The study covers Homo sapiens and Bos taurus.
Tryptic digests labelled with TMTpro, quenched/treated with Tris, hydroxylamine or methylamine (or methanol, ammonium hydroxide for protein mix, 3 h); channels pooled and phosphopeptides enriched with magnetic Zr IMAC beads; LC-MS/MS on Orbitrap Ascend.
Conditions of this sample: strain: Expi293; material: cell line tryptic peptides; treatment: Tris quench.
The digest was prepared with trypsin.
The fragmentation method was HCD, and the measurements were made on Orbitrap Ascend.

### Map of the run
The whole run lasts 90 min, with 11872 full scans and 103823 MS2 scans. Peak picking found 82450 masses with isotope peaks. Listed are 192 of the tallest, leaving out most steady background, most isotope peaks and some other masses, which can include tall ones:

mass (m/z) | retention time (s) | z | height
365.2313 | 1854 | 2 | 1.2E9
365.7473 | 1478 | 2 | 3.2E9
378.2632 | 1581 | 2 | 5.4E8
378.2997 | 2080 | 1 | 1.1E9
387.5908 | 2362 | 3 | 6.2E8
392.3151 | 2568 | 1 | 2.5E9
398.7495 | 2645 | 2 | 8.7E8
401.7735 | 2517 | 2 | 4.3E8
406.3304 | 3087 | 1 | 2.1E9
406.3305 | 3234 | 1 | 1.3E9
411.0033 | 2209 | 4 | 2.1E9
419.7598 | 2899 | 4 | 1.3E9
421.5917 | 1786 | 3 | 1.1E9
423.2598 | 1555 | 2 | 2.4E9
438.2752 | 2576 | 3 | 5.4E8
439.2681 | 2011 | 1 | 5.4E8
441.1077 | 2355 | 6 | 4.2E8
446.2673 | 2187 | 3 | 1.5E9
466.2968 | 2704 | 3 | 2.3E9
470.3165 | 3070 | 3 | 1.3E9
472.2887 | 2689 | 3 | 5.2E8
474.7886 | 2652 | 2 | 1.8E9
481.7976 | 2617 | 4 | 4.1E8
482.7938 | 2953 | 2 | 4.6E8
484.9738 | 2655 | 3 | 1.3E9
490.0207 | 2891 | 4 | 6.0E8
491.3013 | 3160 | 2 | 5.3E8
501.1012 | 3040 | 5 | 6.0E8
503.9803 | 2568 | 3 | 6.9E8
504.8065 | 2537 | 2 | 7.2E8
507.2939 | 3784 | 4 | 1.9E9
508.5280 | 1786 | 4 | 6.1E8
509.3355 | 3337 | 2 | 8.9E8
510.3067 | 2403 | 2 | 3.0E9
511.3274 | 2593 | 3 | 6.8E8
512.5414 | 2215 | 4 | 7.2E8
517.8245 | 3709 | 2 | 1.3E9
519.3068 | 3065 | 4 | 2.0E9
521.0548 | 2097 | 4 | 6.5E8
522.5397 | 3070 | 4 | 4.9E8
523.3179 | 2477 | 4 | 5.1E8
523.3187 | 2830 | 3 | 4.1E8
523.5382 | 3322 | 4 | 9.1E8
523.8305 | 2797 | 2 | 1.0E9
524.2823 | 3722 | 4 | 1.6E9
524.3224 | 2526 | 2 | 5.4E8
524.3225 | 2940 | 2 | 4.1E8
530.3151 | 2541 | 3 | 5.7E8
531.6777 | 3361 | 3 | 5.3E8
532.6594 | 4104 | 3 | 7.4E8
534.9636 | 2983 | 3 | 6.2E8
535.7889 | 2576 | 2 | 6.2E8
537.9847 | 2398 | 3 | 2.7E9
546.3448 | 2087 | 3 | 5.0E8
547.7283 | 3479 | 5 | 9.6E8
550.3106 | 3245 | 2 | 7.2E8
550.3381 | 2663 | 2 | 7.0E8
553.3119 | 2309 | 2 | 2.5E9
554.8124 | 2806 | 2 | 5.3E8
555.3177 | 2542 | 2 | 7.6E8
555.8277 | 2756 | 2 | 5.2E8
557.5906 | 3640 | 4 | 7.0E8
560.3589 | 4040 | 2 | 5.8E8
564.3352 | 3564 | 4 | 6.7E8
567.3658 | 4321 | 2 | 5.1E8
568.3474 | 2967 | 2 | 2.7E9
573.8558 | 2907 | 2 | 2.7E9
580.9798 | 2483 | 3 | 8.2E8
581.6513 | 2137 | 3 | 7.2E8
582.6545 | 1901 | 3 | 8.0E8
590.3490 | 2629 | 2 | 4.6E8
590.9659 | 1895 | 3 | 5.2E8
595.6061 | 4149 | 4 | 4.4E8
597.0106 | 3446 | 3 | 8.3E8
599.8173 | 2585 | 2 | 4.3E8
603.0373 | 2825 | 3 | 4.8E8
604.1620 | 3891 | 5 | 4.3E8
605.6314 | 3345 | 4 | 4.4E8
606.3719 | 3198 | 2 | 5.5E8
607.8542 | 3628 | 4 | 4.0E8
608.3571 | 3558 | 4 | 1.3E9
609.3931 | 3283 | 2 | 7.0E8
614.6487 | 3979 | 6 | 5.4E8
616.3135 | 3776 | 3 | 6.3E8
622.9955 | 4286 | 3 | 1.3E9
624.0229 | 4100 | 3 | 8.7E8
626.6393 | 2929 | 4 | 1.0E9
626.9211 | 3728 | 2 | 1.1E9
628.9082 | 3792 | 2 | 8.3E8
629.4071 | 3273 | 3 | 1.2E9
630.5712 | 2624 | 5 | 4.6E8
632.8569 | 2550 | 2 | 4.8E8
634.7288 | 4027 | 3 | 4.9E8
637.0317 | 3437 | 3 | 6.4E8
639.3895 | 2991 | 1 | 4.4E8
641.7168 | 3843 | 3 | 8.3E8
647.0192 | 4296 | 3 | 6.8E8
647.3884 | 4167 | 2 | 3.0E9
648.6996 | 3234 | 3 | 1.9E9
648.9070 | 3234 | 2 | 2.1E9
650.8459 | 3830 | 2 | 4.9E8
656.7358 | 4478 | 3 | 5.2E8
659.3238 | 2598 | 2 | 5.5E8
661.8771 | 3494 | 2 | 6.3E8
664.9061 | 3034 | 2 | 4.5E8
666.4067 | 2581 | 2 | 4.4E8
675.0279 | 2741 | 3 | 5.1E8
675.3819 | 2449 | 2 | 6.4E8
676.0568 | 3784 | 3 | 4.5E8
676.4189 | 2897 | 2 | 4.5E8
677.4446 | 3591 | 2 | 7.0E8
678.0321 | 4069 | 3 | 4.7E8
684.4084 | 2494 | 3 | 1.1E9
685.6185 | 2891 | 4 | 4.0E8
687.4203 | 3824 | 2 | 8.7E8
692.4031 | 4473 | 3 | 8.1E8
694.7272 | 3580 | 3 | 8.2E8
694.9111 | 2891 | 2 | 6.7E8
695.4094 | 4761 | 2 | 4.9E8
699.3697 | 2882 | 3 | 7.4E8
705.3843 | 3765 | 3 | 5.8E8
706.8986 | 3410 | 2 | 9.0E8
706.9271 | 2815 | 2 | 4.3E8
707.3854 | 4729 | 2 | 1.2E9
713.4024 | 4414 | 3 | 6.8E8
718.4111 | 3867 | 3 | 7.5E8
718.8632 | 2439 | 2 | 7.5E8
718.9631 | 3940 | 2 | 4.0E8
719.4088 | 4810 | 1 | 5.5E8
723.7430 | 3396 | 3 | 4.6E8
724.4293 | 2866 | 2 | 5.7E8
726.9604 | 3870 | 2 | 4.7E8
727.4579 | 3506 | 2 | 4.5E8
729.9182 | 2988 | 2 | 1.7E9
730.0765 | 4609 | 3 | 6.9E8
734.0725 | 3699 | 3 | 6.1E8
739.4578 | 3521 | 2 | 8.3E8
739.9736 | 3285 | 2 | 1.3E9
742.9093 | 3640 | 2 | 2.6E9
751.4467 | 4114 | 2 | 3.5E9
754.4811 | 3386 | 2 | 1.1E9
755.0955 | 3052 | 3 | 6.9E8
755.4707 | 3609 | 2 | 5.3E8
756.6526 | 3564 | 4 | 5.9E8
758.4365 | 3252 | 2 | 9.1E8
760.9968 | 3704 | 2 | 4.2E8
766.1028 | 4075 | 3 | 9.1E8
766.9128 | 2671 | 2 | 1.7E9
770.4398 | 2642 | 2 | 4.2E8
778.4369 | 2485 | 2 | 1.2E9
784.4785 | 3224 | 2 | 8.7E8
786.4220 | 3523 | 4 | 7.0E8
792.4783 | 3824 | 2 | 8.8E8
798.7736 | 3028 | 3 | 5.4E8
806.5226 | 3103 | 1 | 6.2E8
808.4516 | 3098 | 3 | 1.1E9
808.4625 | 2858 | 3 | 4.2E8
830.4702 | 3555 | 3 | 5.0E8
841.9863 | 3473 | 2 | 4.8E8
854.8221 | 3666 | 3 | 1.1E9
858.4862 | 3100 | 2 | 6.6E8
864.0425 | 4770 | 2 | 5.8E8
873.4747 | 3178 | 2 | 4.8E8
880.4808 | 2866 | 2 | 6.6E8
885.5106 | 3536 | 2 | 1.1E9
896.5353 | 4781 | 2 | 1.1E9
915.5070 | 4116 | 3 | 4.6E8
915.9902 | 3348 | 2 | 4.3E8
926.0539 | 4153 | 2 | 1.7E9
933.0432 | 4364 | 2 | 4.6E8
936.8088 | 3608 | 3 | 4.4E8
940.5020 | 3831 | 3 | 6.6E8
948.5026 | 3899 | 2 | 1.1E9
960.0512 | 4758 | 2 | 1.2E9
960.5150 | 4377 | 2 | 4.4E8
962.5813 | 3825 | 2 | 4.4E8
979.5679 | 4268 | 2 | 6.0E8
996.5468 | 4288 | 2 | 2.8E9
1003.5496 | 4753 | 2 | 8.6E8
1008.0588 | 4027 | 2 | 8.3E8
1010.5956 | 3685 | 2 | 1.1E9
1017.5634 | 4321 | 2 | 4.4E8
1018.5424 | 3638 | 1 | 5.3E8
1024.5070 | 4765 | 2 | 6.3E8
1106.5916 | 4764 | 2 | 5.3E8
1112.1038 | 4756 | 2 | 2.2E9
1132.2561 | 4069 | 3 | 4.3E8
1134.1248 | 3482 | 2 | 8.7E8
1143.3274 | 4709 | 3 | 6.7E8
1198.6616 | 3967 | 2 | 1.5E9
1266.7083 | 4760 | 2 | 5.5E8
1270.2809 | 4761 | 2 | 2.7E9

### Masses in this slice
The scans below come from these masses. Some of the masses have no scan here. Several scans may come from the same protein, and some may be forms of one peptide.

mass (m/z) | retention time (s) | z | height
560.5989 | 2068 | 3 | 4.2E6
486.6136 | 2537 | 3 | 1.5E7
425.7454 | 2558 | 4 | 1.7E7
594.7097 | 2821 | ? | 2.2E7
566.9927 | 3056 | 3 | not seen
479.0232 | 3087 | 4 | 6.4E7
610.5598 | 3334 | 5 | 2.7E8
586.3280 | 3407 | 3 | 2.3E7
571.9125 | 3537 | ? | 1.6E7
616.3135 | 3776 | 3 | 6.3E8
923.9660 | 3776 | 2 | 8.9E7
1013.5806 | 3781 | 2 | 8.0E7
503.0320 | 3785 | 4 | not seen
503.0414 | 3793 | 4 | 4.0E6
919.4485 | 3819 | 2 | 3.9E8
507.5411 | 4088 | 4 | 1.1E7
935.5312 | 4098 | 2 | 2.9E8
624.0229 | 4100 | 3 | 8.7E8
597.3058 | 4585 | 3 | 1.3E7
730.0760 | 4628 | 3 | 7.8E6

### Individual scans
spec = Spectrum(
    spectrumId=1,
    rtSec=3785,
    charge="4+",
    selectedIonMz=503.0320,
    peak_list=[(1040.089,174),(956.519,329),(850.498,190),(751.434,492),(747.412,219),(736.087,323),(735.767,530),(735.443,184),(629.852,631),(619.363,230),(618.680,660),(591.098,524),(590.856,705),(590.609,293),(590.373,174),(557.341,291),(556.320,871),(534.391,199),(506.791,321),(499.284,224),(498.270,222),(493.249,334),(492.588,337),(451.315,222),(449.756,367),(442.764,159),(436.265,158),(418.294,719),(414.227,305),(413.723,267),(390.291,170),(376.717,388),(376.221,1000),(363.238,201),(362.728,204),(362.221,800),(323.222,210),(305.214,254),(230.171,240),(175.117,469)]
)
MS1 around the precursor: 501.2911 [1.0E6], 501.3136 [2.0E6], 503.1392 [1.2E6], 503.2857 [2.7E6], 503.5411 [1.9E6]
Best match: [TMTpro]-LVN[Ammonia-loss]HFVEEFK[TMTpro]R - 0.40
From: Heat shock 70 kDa protein 1A (HSPA1A, P0DMV8) (or a close relative), if the peptide is right
Ions assigned: 175.117 = y1, 506.791 = y5²⁺, 556.320 = y6²⁺, 629.852 = y7²⁺, 418.294 = b1, 751.434 = b4, 376.221 = b4²⁺, 449.756 = b5²⁺, 499.284 = b6²⁺, 305.214 = cleaved tag

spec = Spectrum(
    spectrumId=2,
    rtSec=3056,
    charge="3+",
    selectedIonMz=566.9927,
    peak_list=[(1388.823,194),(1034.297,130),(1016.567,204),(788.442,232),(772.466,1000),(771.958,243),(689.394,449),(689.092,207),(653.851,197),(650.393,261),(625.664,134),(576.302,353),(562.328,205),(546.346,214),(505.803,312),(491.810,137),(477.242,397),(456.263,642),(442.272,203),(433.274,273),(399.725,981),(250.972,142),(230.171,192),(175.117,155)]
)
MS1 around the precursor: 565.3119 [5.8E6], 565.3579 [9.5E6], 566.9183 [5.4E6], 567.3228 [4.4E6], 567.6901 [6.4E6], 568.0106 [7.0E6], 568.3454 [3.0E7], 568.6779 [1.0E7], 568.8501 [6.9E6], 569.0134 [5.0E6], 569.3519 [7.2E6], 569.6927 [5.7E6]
Best match: [TMTpro]-QIHDLVLVGGSTR - 0.50; or [TMTpro]-QIHDIVLVGGSTR - 0.50
The I/L forms fit the peaks equally well.
From: Heat shock 70 kDa protein 1A (HSPA1A, P0DMV8) (or a close relative)
Ions assigned (best match): 175.117 = y1, 477.242 = y5, 576.302 = y6, 689.394 = y7, 1016.567 = y10, 433.274 = b1, 399.725 = b4²⁺, 456.263 = b5²⁺, 505.803 = b6²⁺, 442.272 = y9-H2O²⁺

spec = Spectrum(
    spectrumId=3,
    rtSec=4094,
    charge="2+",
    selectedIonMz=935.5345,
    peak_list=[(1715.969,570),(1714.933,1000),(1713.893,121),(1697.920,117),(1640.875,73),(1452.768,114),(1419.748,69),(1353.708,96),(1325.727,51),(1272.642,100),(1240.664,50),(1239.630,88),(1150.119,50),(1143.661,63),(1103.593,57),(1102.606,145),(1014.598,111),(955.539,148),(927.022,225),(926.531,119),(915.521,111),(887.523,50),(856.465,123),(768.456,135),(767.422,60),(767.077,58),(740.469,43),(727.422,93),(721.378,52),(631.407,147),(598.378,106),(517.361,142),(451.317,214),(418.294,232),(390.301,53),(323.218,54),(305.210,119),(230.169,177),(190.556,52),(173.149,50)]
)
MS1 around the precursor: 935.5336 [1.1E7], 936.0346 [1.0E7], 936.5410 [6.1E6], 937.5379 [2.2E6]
Best match: [TMTpro]-LVNHFVEEFK[TMTpro] - 0.99
From: Heat shock 70 kDa protein 1A (HSPA1A, P0DMV8) (or a close relative)
Ions assigned: 451.317 = y1, 598.378 = y2, 727.422 = y3, 856.465 = y4, 955.539 = y5, 1102.606 = y6, 1353.708 = y8, 1452.768 = y9, 418.294 = b1, 517.361 = b2, 631.407 = b3, 768.456 = b4, 915.521 = b5, 1014.598 = b6, 1143.661 = b7, 1419.748 = b9, 390.301 = a1, 740.469 = a4, 926.531 = prec-H2O²⁺, 927.022 = prec-NH3²⁺, 305.210 = cleaved tag

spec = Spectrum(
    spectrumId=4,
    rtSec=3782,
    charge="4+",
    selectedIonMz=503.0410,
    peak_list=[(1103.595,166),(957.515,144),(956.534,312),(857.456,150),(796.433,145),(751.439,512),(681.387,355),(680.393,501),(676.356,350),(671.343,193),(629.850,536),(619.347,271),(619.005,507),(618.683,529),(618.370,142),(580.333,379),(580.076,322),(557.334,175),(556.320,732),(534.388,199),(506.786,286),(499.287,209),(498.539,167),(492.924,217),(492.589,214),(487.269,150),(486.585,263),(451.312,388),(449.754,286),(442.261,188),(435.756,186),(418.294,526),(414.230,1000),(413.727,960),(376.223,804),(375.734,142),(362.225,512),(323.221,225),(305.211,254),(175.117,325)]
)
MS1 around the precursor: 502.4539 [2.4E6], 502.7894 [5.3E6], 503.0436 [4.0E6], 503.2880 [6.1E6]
Best match: [TMTpro]-LVN[Ammonia-loss]HFVEEFK[TMTpro]R - 0.40
From: Heat shock 70 kDa protein 1A (HSPA1A, P0DMV8) (or a close relative), if the peptide is right
Ions assigned: 175.117 = y1, 442.261 = y4²⁺, 506.786 = y5²⁺, 556.320 = y6²⁺, 629.850 = y7²⁺, 796.433 = y10²⁺, 418.294 = b1, 751.439 = b4, 376.223 = b4²⁺, 449.754 = b5²⁺, 499.287 = b6²⁺, 498.539 = prec-H2O⁴⁺, 305.211 = cleaved tag

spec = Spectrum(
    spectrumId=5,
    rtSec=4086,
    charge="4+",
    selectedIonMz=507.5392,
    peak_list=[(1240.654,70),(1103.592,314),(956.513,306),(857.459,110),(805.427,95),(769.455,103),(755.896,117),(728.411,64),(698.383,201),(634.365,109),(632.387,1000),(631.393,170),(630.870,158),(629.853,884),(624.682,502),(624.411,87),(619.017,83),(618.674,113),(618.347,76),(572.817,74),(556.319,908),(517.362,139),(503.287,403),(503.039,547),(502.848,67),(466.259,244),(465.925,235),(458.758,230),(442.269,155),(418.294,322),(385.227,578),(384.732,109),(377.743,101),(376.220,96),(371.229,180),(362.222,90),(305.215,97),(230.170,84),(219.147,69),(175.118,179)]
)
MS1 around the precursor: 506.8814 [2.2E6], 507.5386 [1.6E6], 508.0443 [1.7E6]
Best match: [TMTpro]-LVN[Deamidated]HFVEEFK[TMTpro]R - 0.99
From: Heat shock 70 kDa protein 1A (HSPA1A, P0DMV8) (or a close relative)
Ions assigned: 175.118 = y1, 377.743 = y3²⁺, 442.269 = y4²⁺, 556.319 = y6²⁺, 629.853 = y7²⁺, 698.383 = y8²⁺, 465.925 = y8³⁺, 755.896 = y9²⁺, 805.427 = y10²⁺, 418.294 = b1, 517.362 = b2, 632.387 = b3, 769.455 = b4, 385.227 = b4²⁺, 458.758 = b5²⁺, 572.817 = b7²⁺, 618.347 = b10³⁺, 376.220 = b4-H2O²⁺, 503.039 = prec-H2O⁴⁺, 503.287 = prec-NH3⁴⁺, 466.259 = y8³⁺ 13C

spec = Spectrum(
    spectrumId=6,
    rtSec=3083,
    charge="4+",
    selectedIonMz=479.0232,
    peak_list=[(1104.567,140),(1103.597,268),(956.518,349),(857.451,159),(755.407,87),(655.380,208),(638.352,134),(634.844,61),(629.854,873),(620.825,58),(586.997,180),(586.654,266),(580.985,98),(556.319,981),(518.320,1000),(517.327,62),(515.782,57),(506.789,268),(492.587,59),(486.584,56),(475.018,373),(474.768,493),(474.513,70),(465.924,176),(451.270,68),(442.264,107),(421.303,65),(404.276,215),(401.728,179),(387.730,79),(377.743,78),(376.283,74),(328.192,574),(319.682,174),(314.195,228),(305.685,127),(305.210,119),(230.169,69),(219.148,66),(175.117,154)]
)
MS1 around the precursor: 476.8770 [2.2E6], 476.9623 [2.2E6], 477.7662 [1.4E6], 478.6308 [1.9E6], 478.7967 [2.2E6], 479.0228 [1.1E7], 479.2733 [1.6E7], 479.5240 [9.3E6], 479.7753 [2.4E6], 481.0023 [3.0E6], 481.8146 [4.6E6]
Relative to scan 5, this peptide measures about 114.06 Da lighter. The peaks in common include that scan's y1, y3²⁺, y4²⁺, y6²⁺, y7²⁺ and y8³⁺. Shifted by that mass, divided by the ion's charge: that scan's b3 to 518.320 (b2 here), b4 to 655.380 (b3 here), b4²⁺ to 328.192 (b3²⁺ here), b5²⁺ to 401.728 (b4²⁺ here), b7²⁺ to 515.782 (b6²⁺ here).
Best match: [TMTpro]-VNHFVEEFK[TMTpro]R - 0.99
From: Heat shock 70 kDa protein 1A (HSPA1A, P0DMV8) (or a close relative)
Ions assigned: 175.117 = y1, 377.743 = y3²⁺, 442.264 = y4²⁺, 506.789 = y5²⁺, 556.319 = y6²⁺, 629.854 = y7²⁺, 465.924 = y8³⁺, 755.407 = y9²⁺, 404.276 = b1, 518.320 = b2, 655.380 = b3, 328.192 = b3²⁺, 401.728 = b4²⁺, 515.782 = b6²⁺, 638.352 = b3-NH3, 319.682 = b3-NH3²⁺, 376.283 = a1, 474.513 = prec-H2O⁴⁺, 474.768 = prec-NH3⁴⁺, 305.210 = cleaved tag, 475.018 = prec-NH3⁴⁺ 13C

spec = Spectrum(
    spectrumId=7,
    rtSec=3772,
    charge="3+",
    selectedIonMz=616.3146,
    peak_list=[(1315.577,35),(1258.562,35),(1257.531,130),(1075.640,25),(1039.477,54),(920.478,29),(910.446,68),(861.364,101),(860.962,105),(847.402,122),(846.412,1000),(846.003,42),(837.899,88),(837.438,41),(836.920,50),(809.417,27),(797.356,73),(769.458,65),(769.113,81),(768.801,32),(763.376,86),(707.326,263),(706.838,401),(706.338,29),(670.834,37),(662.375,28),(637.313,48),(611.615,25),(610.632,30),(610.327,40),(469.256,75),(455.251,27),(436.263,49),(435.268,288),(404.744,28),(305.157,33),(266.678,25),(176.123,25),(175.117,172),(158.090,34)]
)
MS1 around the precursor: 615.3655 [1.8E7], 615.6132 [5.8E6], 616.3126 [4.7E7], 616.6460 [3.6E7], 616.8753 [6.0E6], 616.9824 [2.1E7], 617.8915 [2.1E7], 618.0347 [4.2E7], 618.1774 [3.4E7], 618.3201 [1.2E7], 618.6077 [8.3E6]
Best match: [TMTpro]-ARFEELC[Carbamidomethyl]SDLFR - 0.99
From: Heat shock 70 kDa protein 1A (HSPA1A, P0DMV8) (or a close relative)
Ions assigned: 175.117 = y1, 435.268 = y3, 637.313 = y5, 797.356 = y6, 910.446 = y7, 1039.477 = y8, 1315.577 = y10, 266.678 = b2²⁺, 469.256 = b5²⁺, 706.838 = b9²⁺, 763.376 = b10²⁺, 836.920 = b11²⁺, 158.090 = y1-NH3, 305.157 = y2-NH3, 920.478 = b5-NH3, 610.632 = prec-NH3³⁺

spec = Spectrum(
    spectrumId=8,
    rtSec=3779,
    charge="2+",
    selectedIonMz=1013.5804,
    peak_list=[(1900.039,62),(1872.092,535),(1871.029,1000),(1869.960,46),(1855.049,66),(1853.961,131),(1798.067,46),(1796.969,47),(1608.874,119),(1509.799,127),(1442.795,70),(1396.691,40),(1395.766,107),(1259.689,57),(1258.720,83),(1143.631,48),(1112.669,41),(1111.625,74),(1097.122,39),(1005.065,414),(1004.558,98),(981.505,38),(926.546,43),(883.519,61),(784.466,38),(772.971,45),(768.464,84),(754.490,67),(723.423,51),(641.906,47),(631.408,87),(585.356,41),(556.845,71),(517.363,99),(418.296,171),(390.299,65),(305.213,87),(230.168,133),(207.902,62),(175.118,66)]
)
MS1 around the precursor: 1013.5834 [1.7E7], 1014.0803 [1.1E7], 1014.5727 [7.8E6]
Compared with scan 5, this peptide measures about 0.98 Da lighter. The peaks in common include scan 5's b1, b2 and y1. Moved by the same mass: scan 5's b3 to 631.408, b4 to 768.464.
Best match: [TMTpro]-LVNHFVEEFK[TMTpro]R - 0.99
From: Heat shock 70 kDa protein 1A (HSPA1A, P0DMV8) (or a close relative)
Ions assigned: 175.118 = y1, 754.490 = y3, 883.519 = y4, 1111.625 = y6, 1258.720 = y7, 1395.766 = y8, 1509.799 = y9, 1608.874 = y10, 418.296 = b1, 517.363 = b2, 631.408 = b3, 768.464 = b4, 1143.631 = b7, 926.546 = b10²⁺, 390.299 = a1, 1005.065 = prec-NH3²⁺, 305.213 = cleaved tag

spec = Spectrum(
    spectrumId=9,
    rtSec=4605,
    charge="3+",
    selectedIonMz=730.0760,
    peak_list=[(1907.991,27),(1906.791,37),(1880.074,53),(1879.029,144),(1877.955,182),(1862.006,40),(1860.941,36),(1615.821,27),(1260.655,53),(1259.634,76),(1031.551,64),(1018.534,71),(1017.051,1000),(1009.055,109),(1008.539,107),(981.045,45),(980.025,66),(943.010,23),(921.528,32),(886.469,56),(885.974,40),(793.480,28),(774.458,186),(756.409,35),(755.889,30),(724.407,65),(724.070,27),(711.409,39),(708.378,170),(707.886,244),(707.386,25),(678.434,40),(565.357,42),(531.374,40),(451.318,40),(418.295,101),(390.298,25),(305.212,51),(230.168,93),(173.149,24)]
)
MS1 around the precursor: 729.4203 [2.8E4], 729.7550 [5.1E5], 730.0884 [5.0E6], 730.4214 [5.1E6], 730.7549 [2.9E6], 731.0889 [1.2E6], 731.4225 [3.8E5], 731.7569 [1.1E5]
Best match: [TMTpro]-LLQDFFNGRDLNK[TMTpro] - 0.99
From: Heat shock 70 kDa protein 1A (HSPA1A, P0DMV8) (or a close relative)
Ions assigned: 451.318 = y1, 565.357 = y2, 678.434 = y3, 793.480 = y4, 707.886 = y9²⁺, 885.974 = y12²⁺, 418.295 = b1, 531.374 = b2, 774.458 = b4, 921.528 = b5, 755.889 = b10²⁺, 756.409 = y10-H2O²⁺, 390.298 = a1, 724.070 = prec-H2O³⁺, 724.407 = prec-NH3³⁺, 305.212 = cleaved tag, 886.469 = y12²⁺ 13C

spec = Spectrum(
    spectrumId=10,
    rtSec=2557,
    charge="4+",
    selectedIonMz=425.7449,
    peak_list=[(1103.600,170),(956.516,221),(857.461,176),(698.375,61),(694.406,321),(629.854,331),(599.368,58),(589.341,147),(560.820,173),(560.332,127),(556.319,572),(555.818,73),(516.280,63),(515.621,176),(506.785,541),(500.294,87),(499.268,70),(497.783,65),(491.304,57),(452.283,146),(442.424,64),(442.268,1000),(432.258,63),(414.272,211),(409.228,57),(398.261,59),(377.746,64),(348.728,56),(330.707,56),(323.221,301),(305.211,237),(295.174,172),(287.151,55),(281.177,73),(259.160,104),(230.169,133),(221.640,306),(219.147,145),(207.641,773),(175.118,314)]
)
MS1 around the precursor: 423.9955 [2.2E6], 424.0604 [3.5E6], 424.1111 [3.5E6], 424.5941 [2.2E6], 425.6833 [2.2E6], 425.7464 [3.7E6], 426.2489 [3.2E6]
Compared with scan 6, the neutral mass is about 213.11 Da lighter. Shared peaks include that scan's y1, y3²⁺, y5²⁺, y6²⁺ and y7²⁺. Shifted by that mass, divided by the ion's charge: that scan's b3 to 442.268 (b1 here), b3²⁺ to 221.640 (b1²⁺ here), b4²⁺ to 295.174 (b2²⁺ here), b6²⁺ to 409.228 (b4²⁺ here).
Best match: [TMTpro]-HFVEEFK[TMTpro]R - 0.99
From: Heat shock 70 kDa protein 1A (HSPA1A, P0DMV8) (or a close relative)
Ions assigned: 175.118 = y1, 377.746 = y3²⁺, 506.785 = y5²⁺, 556.319 = y6²⁺, 629.854 = y7²⁺, 442.268 = b1, 221.640 = b1²⁺, 589.341 = b2, 295.174 = b2²⁺, 409.228 = b4²⁺, 497.783 = y5-H2O²⁺, 414.272 = a1, 305.211 = cleaved tag

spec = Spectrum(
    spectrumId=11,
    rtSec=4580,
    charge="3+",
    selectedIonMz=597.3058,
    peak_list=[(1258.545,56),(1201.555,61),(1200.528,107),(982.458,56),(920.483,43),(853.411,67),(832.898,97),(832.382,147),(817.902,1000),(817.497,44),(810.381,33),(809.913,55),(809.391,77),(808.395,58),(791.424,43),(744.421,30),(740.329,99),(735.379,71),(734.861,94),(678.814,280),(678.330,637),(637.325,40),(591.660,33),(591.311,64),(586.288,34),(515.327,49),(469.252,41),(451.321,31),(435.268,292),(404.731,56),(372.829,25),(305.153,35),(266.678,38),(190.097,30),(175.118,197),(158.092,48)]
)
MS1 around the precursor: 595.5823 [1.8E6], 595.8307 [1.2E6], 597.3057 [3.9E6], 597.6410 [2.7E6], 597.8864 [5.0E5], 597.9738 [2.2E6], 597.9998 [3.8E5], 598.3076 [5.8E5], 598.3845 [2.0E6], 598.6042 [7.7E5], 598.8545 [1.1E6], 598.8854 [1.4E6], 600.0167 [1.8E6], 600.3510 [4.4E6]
Against scan 7, the neutral mass is about 57.03 Da lighter. Recurring here: scan 7's b2²⁺, b5²⁺, y1, y3 and y5. Moved by the same mass, divided by the ion's charge: scan 7's b9²⁺ to 678.330, b10²⁺ to 734.861, b11²⁺ to 808.395, y6 to 740.329, y7 to 853.411.
Best match: [TMTpro]-ARFEELCSDLFR - 0.99
From: Heat shock 70 kDa protein 1A (HSPA1A, P0DMV8) (or a close relative)
Ions assigned: 175.118 = y1, 435.268 = y3, 637.325 = y5, 740.329 = y6, 853.411 = y7, 982.458 = y8, 266.678 = b2²⁺, 404.731 = b4²⁺, 469.252 = b5²⁺, 678.330 = b9²⁺, 734.861 = b10²⁺, 808.395 = b11²⁺, 158.092 = y1-NH3, 515.327 = b2-NH3, 791.424 = b4-NH3

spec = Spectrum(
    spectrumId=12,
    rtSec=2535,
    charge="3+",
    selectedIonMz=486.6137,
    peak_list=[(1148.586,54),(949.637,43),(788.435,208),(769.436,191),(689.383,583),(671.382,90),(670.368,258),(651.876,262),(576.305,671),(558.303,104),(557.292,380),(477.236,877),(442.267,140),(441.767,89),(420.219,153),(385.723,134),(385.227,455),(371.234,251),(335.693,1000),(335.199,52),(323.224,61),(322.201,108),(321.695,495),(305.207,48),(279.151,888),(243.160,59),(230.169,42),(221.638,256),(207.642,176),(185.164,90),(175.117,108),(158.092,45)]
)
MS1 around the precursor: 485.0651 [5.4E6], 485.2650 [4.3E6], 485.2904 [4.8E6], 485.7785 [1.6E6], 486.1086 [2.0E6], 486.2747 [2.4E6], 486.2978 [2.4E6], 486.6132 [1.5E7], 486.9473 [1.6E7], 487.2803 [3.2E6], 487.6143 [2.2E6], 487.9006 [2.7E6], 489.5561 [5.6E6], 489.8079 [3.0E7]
Best match: [TMTpro]-HDIVLVGGSTR - 0.50; or [TMTpro]-HDLVLVGGSTR - 0.50
The I/L forms fit the peaks equally well.
From: Heat shock 70 kDa protein 1A (HSPA1A, P0DMV8) (or a close relative)
Ions assigned (best match): 175.117 = y1, 420.219 = y4, 477.236 = y5, 576.305 = y6, 689.383 = y7, 442.267 = b1, 221.638 = b1²⁺, 557.292 = b2, 279.151 = b2²⁺, 335.693 = b3²⁺, 769.436 = b4, 385.227 = b4²⁺, 441.767 = b5²⁺, 158.092 = y1-NH3, 671.382 = y7-H2O, 385.723 = y8-H2O²⁺

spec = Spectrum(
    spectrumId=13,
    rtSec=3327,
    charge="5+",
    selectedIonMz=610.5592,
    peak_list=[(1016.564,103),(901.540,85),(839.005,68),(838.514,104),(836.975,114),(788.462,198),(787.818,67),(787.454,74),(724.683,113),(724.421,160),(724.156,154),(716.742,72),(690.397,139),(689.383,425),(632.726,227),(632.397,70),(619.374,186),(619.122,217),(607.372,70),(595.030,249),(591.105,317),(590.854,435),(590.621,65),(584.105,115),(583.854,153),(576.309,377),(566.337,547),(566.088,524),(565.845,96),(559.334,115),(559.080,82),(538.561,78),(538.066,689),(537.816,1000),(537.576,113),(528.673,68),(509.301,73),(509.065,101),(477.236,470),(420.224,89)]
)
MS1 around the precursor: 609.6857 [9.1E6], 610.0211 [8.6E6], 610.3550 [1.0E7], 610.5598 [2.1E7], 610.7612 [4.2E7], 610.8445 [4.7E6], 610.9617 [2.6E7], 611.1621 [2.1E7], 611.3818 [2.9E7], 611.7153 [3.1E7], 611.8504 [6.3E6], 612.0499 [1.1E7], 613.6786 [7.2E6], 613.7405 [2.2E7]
Best match: [TMTpro]-DAK[TMTpro]LDK[TMTpro]AQIHDLVLVGGSTR - 0.99
From: Heat shock 70 kDa protein 1A (HSPA1A, P0DMV8) (or a close relative)
Ions assigned: 420.224 = y4, 477.236 = y5, 576.309 = y6, 689.383 = y7, 788.462 = y8, 901.540 = y9, 1016.564 = y10, 528.673 = b6³⁺, 595.030 = b8³⁺, 632.726 = b9³⁺, 716.742 = b11³⁺, 619.374 = internal DK[TMTpro]A, 632.397 = internal K[TMTpro]AQ

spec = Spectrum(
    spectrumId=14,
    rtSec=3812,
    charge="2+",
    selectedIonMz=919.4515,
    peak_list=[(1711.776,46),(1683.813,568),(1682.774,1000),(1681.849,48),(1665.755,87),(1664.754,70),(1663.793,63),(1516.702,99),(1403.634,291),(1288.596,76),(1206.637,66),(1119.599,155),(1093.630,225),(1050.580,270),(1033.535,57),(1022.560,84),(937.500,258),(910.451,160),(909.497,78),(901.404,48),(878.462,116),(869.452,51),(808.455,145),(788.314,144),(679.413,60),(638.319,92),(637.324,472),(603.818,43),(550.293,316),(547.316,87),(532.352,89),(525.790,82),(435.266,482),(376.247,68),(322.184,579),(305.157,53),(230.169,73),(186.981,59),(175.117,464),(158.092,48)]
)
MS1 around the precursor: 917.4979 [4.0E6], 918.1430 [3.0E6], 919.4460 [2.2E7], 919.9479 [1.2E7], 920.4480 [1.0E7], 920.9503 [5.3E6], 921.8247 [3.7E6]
Against scan 7, the neutral mass is about 9.03 Da lighter. Shared peaks include scan 7's y1, y3 and y5. Shifted by that mass: that scan's y6 to 788.314, y7 to 901.404.
Best match: [TMTpro]-ARFEELC[Trioxidation]SDLFR - 0.90
From: Heat shock 70 kDa protein 1A (HSPA1A, P0DMV8) (or a close relative)
Ions assigned: 175.117 = y1, 322.184 = y2, 435.266 = y3, 550.293 = y4, 637.324 = y5, 788.314 = y6, 901.404 = y7, 376.247 = b1, 532.352 = b2, 679.413 = b3, 808.455 = b4, 937.500 = b5, 1050.580 = b6, 525.790 = b6²⁺, 1288.596 = b8, 1403.634 = b9, 1516.702 = b10, 1663.793 = b11, 158.092 = y1-NH3, 305.157 = y2-NH3, 909.497 = a5, 910.451 = prec-H2O²⁺

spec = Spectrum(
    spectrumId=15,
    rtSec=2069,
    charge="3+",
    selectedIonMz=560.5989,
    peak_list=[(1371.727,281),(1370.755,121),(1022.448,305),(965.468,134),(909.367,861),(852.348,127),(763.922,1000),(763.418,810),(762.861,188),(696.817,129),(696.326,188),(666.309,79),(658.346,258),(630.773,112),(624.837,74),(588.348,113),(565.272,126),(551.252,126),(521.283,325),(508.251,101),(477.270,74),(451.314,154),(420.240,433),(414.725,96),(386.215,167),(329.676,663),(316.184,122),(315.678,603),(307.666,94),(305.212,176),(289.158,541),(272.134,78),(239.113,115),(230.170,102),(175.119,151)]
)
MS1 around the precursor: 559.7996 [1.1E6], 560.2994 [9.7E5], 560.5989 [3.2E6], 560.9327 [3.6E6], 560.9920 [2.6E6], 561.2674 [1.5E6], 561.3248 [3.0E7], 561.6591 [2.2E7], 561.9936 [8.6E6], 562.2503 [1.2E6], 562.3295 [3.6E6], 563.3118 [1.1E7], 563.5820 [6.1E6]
Best match: [TMTpro]-DTHLGGEDFDNR - 0.99
From: Heat shock 70 kDa protein 1A (HSPA1A, P0DMV8) (or a close relative)
Ions assigned: 175.119 = y1, 289.158 = y2, 551.252 = y4, 852.348 = y7, 909.367 = y8, 1022.448 = y9, 630.773 = y11²⁺, 420.240 = b1, 521.283 = b2, 658.346 = b3, 329.676 = b3²⁺, 386.215 = b4²⁺, 414.725 = b5²⁺, 565.272 = b8²⁺, 696.326 = b10²⁺, 272.134 = y2-NH3, 239.113 = internal TH, 305.212 = cleaved tag

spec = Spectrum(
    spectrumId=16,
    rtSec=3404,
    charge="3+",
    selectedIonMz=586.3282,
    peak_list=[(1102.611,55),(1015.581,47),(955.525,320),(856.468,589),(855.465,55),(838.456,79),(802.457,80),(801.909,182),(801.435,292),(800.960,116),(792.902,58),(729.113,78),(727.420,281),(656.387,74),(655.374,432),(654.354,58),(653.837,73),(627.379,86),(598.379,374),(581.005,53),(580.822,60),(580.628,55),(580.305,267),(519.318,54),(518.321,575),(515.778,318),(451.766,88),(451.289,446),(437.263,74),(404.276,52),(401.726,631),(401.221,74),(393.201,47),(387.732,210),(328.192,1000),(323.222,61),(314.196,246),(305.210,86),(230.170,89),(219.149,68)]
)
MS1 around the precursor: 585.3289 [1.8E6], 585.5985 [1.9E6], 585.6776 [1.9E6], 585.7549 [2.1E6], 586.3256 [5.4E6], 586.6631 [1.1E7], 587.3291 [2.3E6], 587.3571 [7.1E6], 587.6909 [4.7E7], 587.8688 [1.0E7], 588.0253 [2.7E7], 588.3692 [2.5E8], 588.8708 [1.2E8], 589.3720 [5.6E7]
Compared with scan 3, this peptide measures about 113.09 Da lighter. Recurring here: scan 3's y2, y3, y4, y5 and y6. Moved by the same mass: scan 3's b2 to 404.276 (b1 here), b3 to 518.321 (b2 here), b4 to 655.374 (b3 here).
Best match: [TMTpro]-VNHFVEEFK[TMTpro] - 0.99
From: Heat shock 70 kDa protein 1A (HSPA1A, P0DMV8) (or a close relative)
Ions assigned: 598.379 = y2, 727.420 = y3, 856.468 = y4, 955.525 = y5, 1102.611 = y6, 404.276 = b1, 518.321 = b2, 655.374 = b3, 328.192 = b3²⁺, 802.457 = b4, 401.726 = b4²⁺, 515.778 = b6²⁺, 580.305 = b7²⁺, 653.837 = b8²⁺, 838.456 = y4-H2O, 627.379 = a3, 305.210 = cleaved tag

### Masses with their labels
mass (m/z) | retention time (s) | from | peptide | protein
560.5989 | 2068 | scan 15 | [TMTpro]-DTHLGGEDFDNR | HSPA1A (or a close relative)
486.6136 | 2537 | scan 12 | [TMTpro]-HDIVLVGGSTR (I or L uncertain) | HSPA1A (or a close relative)
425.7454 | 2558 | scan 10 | [TMTpro]-HFVEEFK[TMTpro]R | HSPA1A (or a close relative)
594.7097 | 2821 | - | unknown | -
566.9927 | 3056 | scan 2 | [TMTpro]-QIHDLVLVGGSTR (I or L uncertain) | HSPA1A (or a close relative)
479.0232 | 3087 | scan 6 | [TMTpro]-VNHFVEEFK[TMTpro]R | HSPA1A (or a close relative)
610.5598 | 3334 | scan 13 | [TMTpro]-DAK[TMTpro]LDK[TMTpro]AQIHDLVLVGGSTR | HSPA1A (or a close relative)
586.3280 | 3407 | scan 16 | [TMTpro]-VNHFVEEFK[TMTpro] | HSPA1A (or a close relative)
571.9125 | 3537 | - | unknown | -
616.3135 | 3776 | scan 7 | [TMTpro]-ARFEELC[Carbamidomethyl]SDLFR | HSPA1A (or a close relative)
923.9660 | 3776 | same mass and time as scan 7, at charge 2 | [TMTpro]-ARFEELC[Carbamidomethyl]SDLFR | HSPA1A (or a close relative)
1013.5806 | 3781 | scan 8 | [TMTpro]-LVNHFVEEFK[TMTpro]R | HSPA1A (or a close relative)
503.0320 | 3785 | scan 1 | [TMTpro]-LVN[Ammonia-loss]HFVEEFK[TMTpro]R (only a guess) | HSPA1A (or a close relative), if the peptide is right
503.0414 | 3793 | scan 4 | [TMTpro]-LVN[Ammonia-loss]HFVEEFK[TMTpro]R (only a guess) | HSPA1A (or a close relative), if the peptide is right
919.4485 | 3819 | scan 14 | [TMTpro]-ARFEELC[Trioxidation]SDLFR | HSPA1A (or a close relative)
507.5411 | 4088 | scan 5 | [TMTpro]-LVN[Deamidated]HFVEEFK[TMTpro]R | HSPA1A (or a close relative)
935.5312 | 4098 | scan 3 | [TMTpro]-LVNHFVEEFK[TMTpro] | HSPA1A (or a close relative)
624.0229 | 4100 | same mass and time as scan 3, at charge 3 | [TMTpro]-LVNHFVEEFK[TMTpro] | HSPA1A (or a close relative)
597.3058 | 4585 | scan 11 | [TMTpro]-ARFEELCSDLFR | HSPA1A (or a close relative)
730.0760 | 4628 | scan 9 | [TMTpro]-LLQDFFNGRDLNK[TMTpro] | HSPA1A (or a close relative)

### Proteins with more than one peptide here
- Scans 2, 3, 5, 6, 7, 8, 9, 10, 11, 12, 13, 14, 15 and 16: 11 peptides of Heat shock 70 kDa protein 1A (HSPA1A, P0DMV8). These scans cover residues 225-247, 300-311, 323-342 and 349-361 of its 641 residues. Each could also come from a close relative. Scans 1 and 4 may belong here too.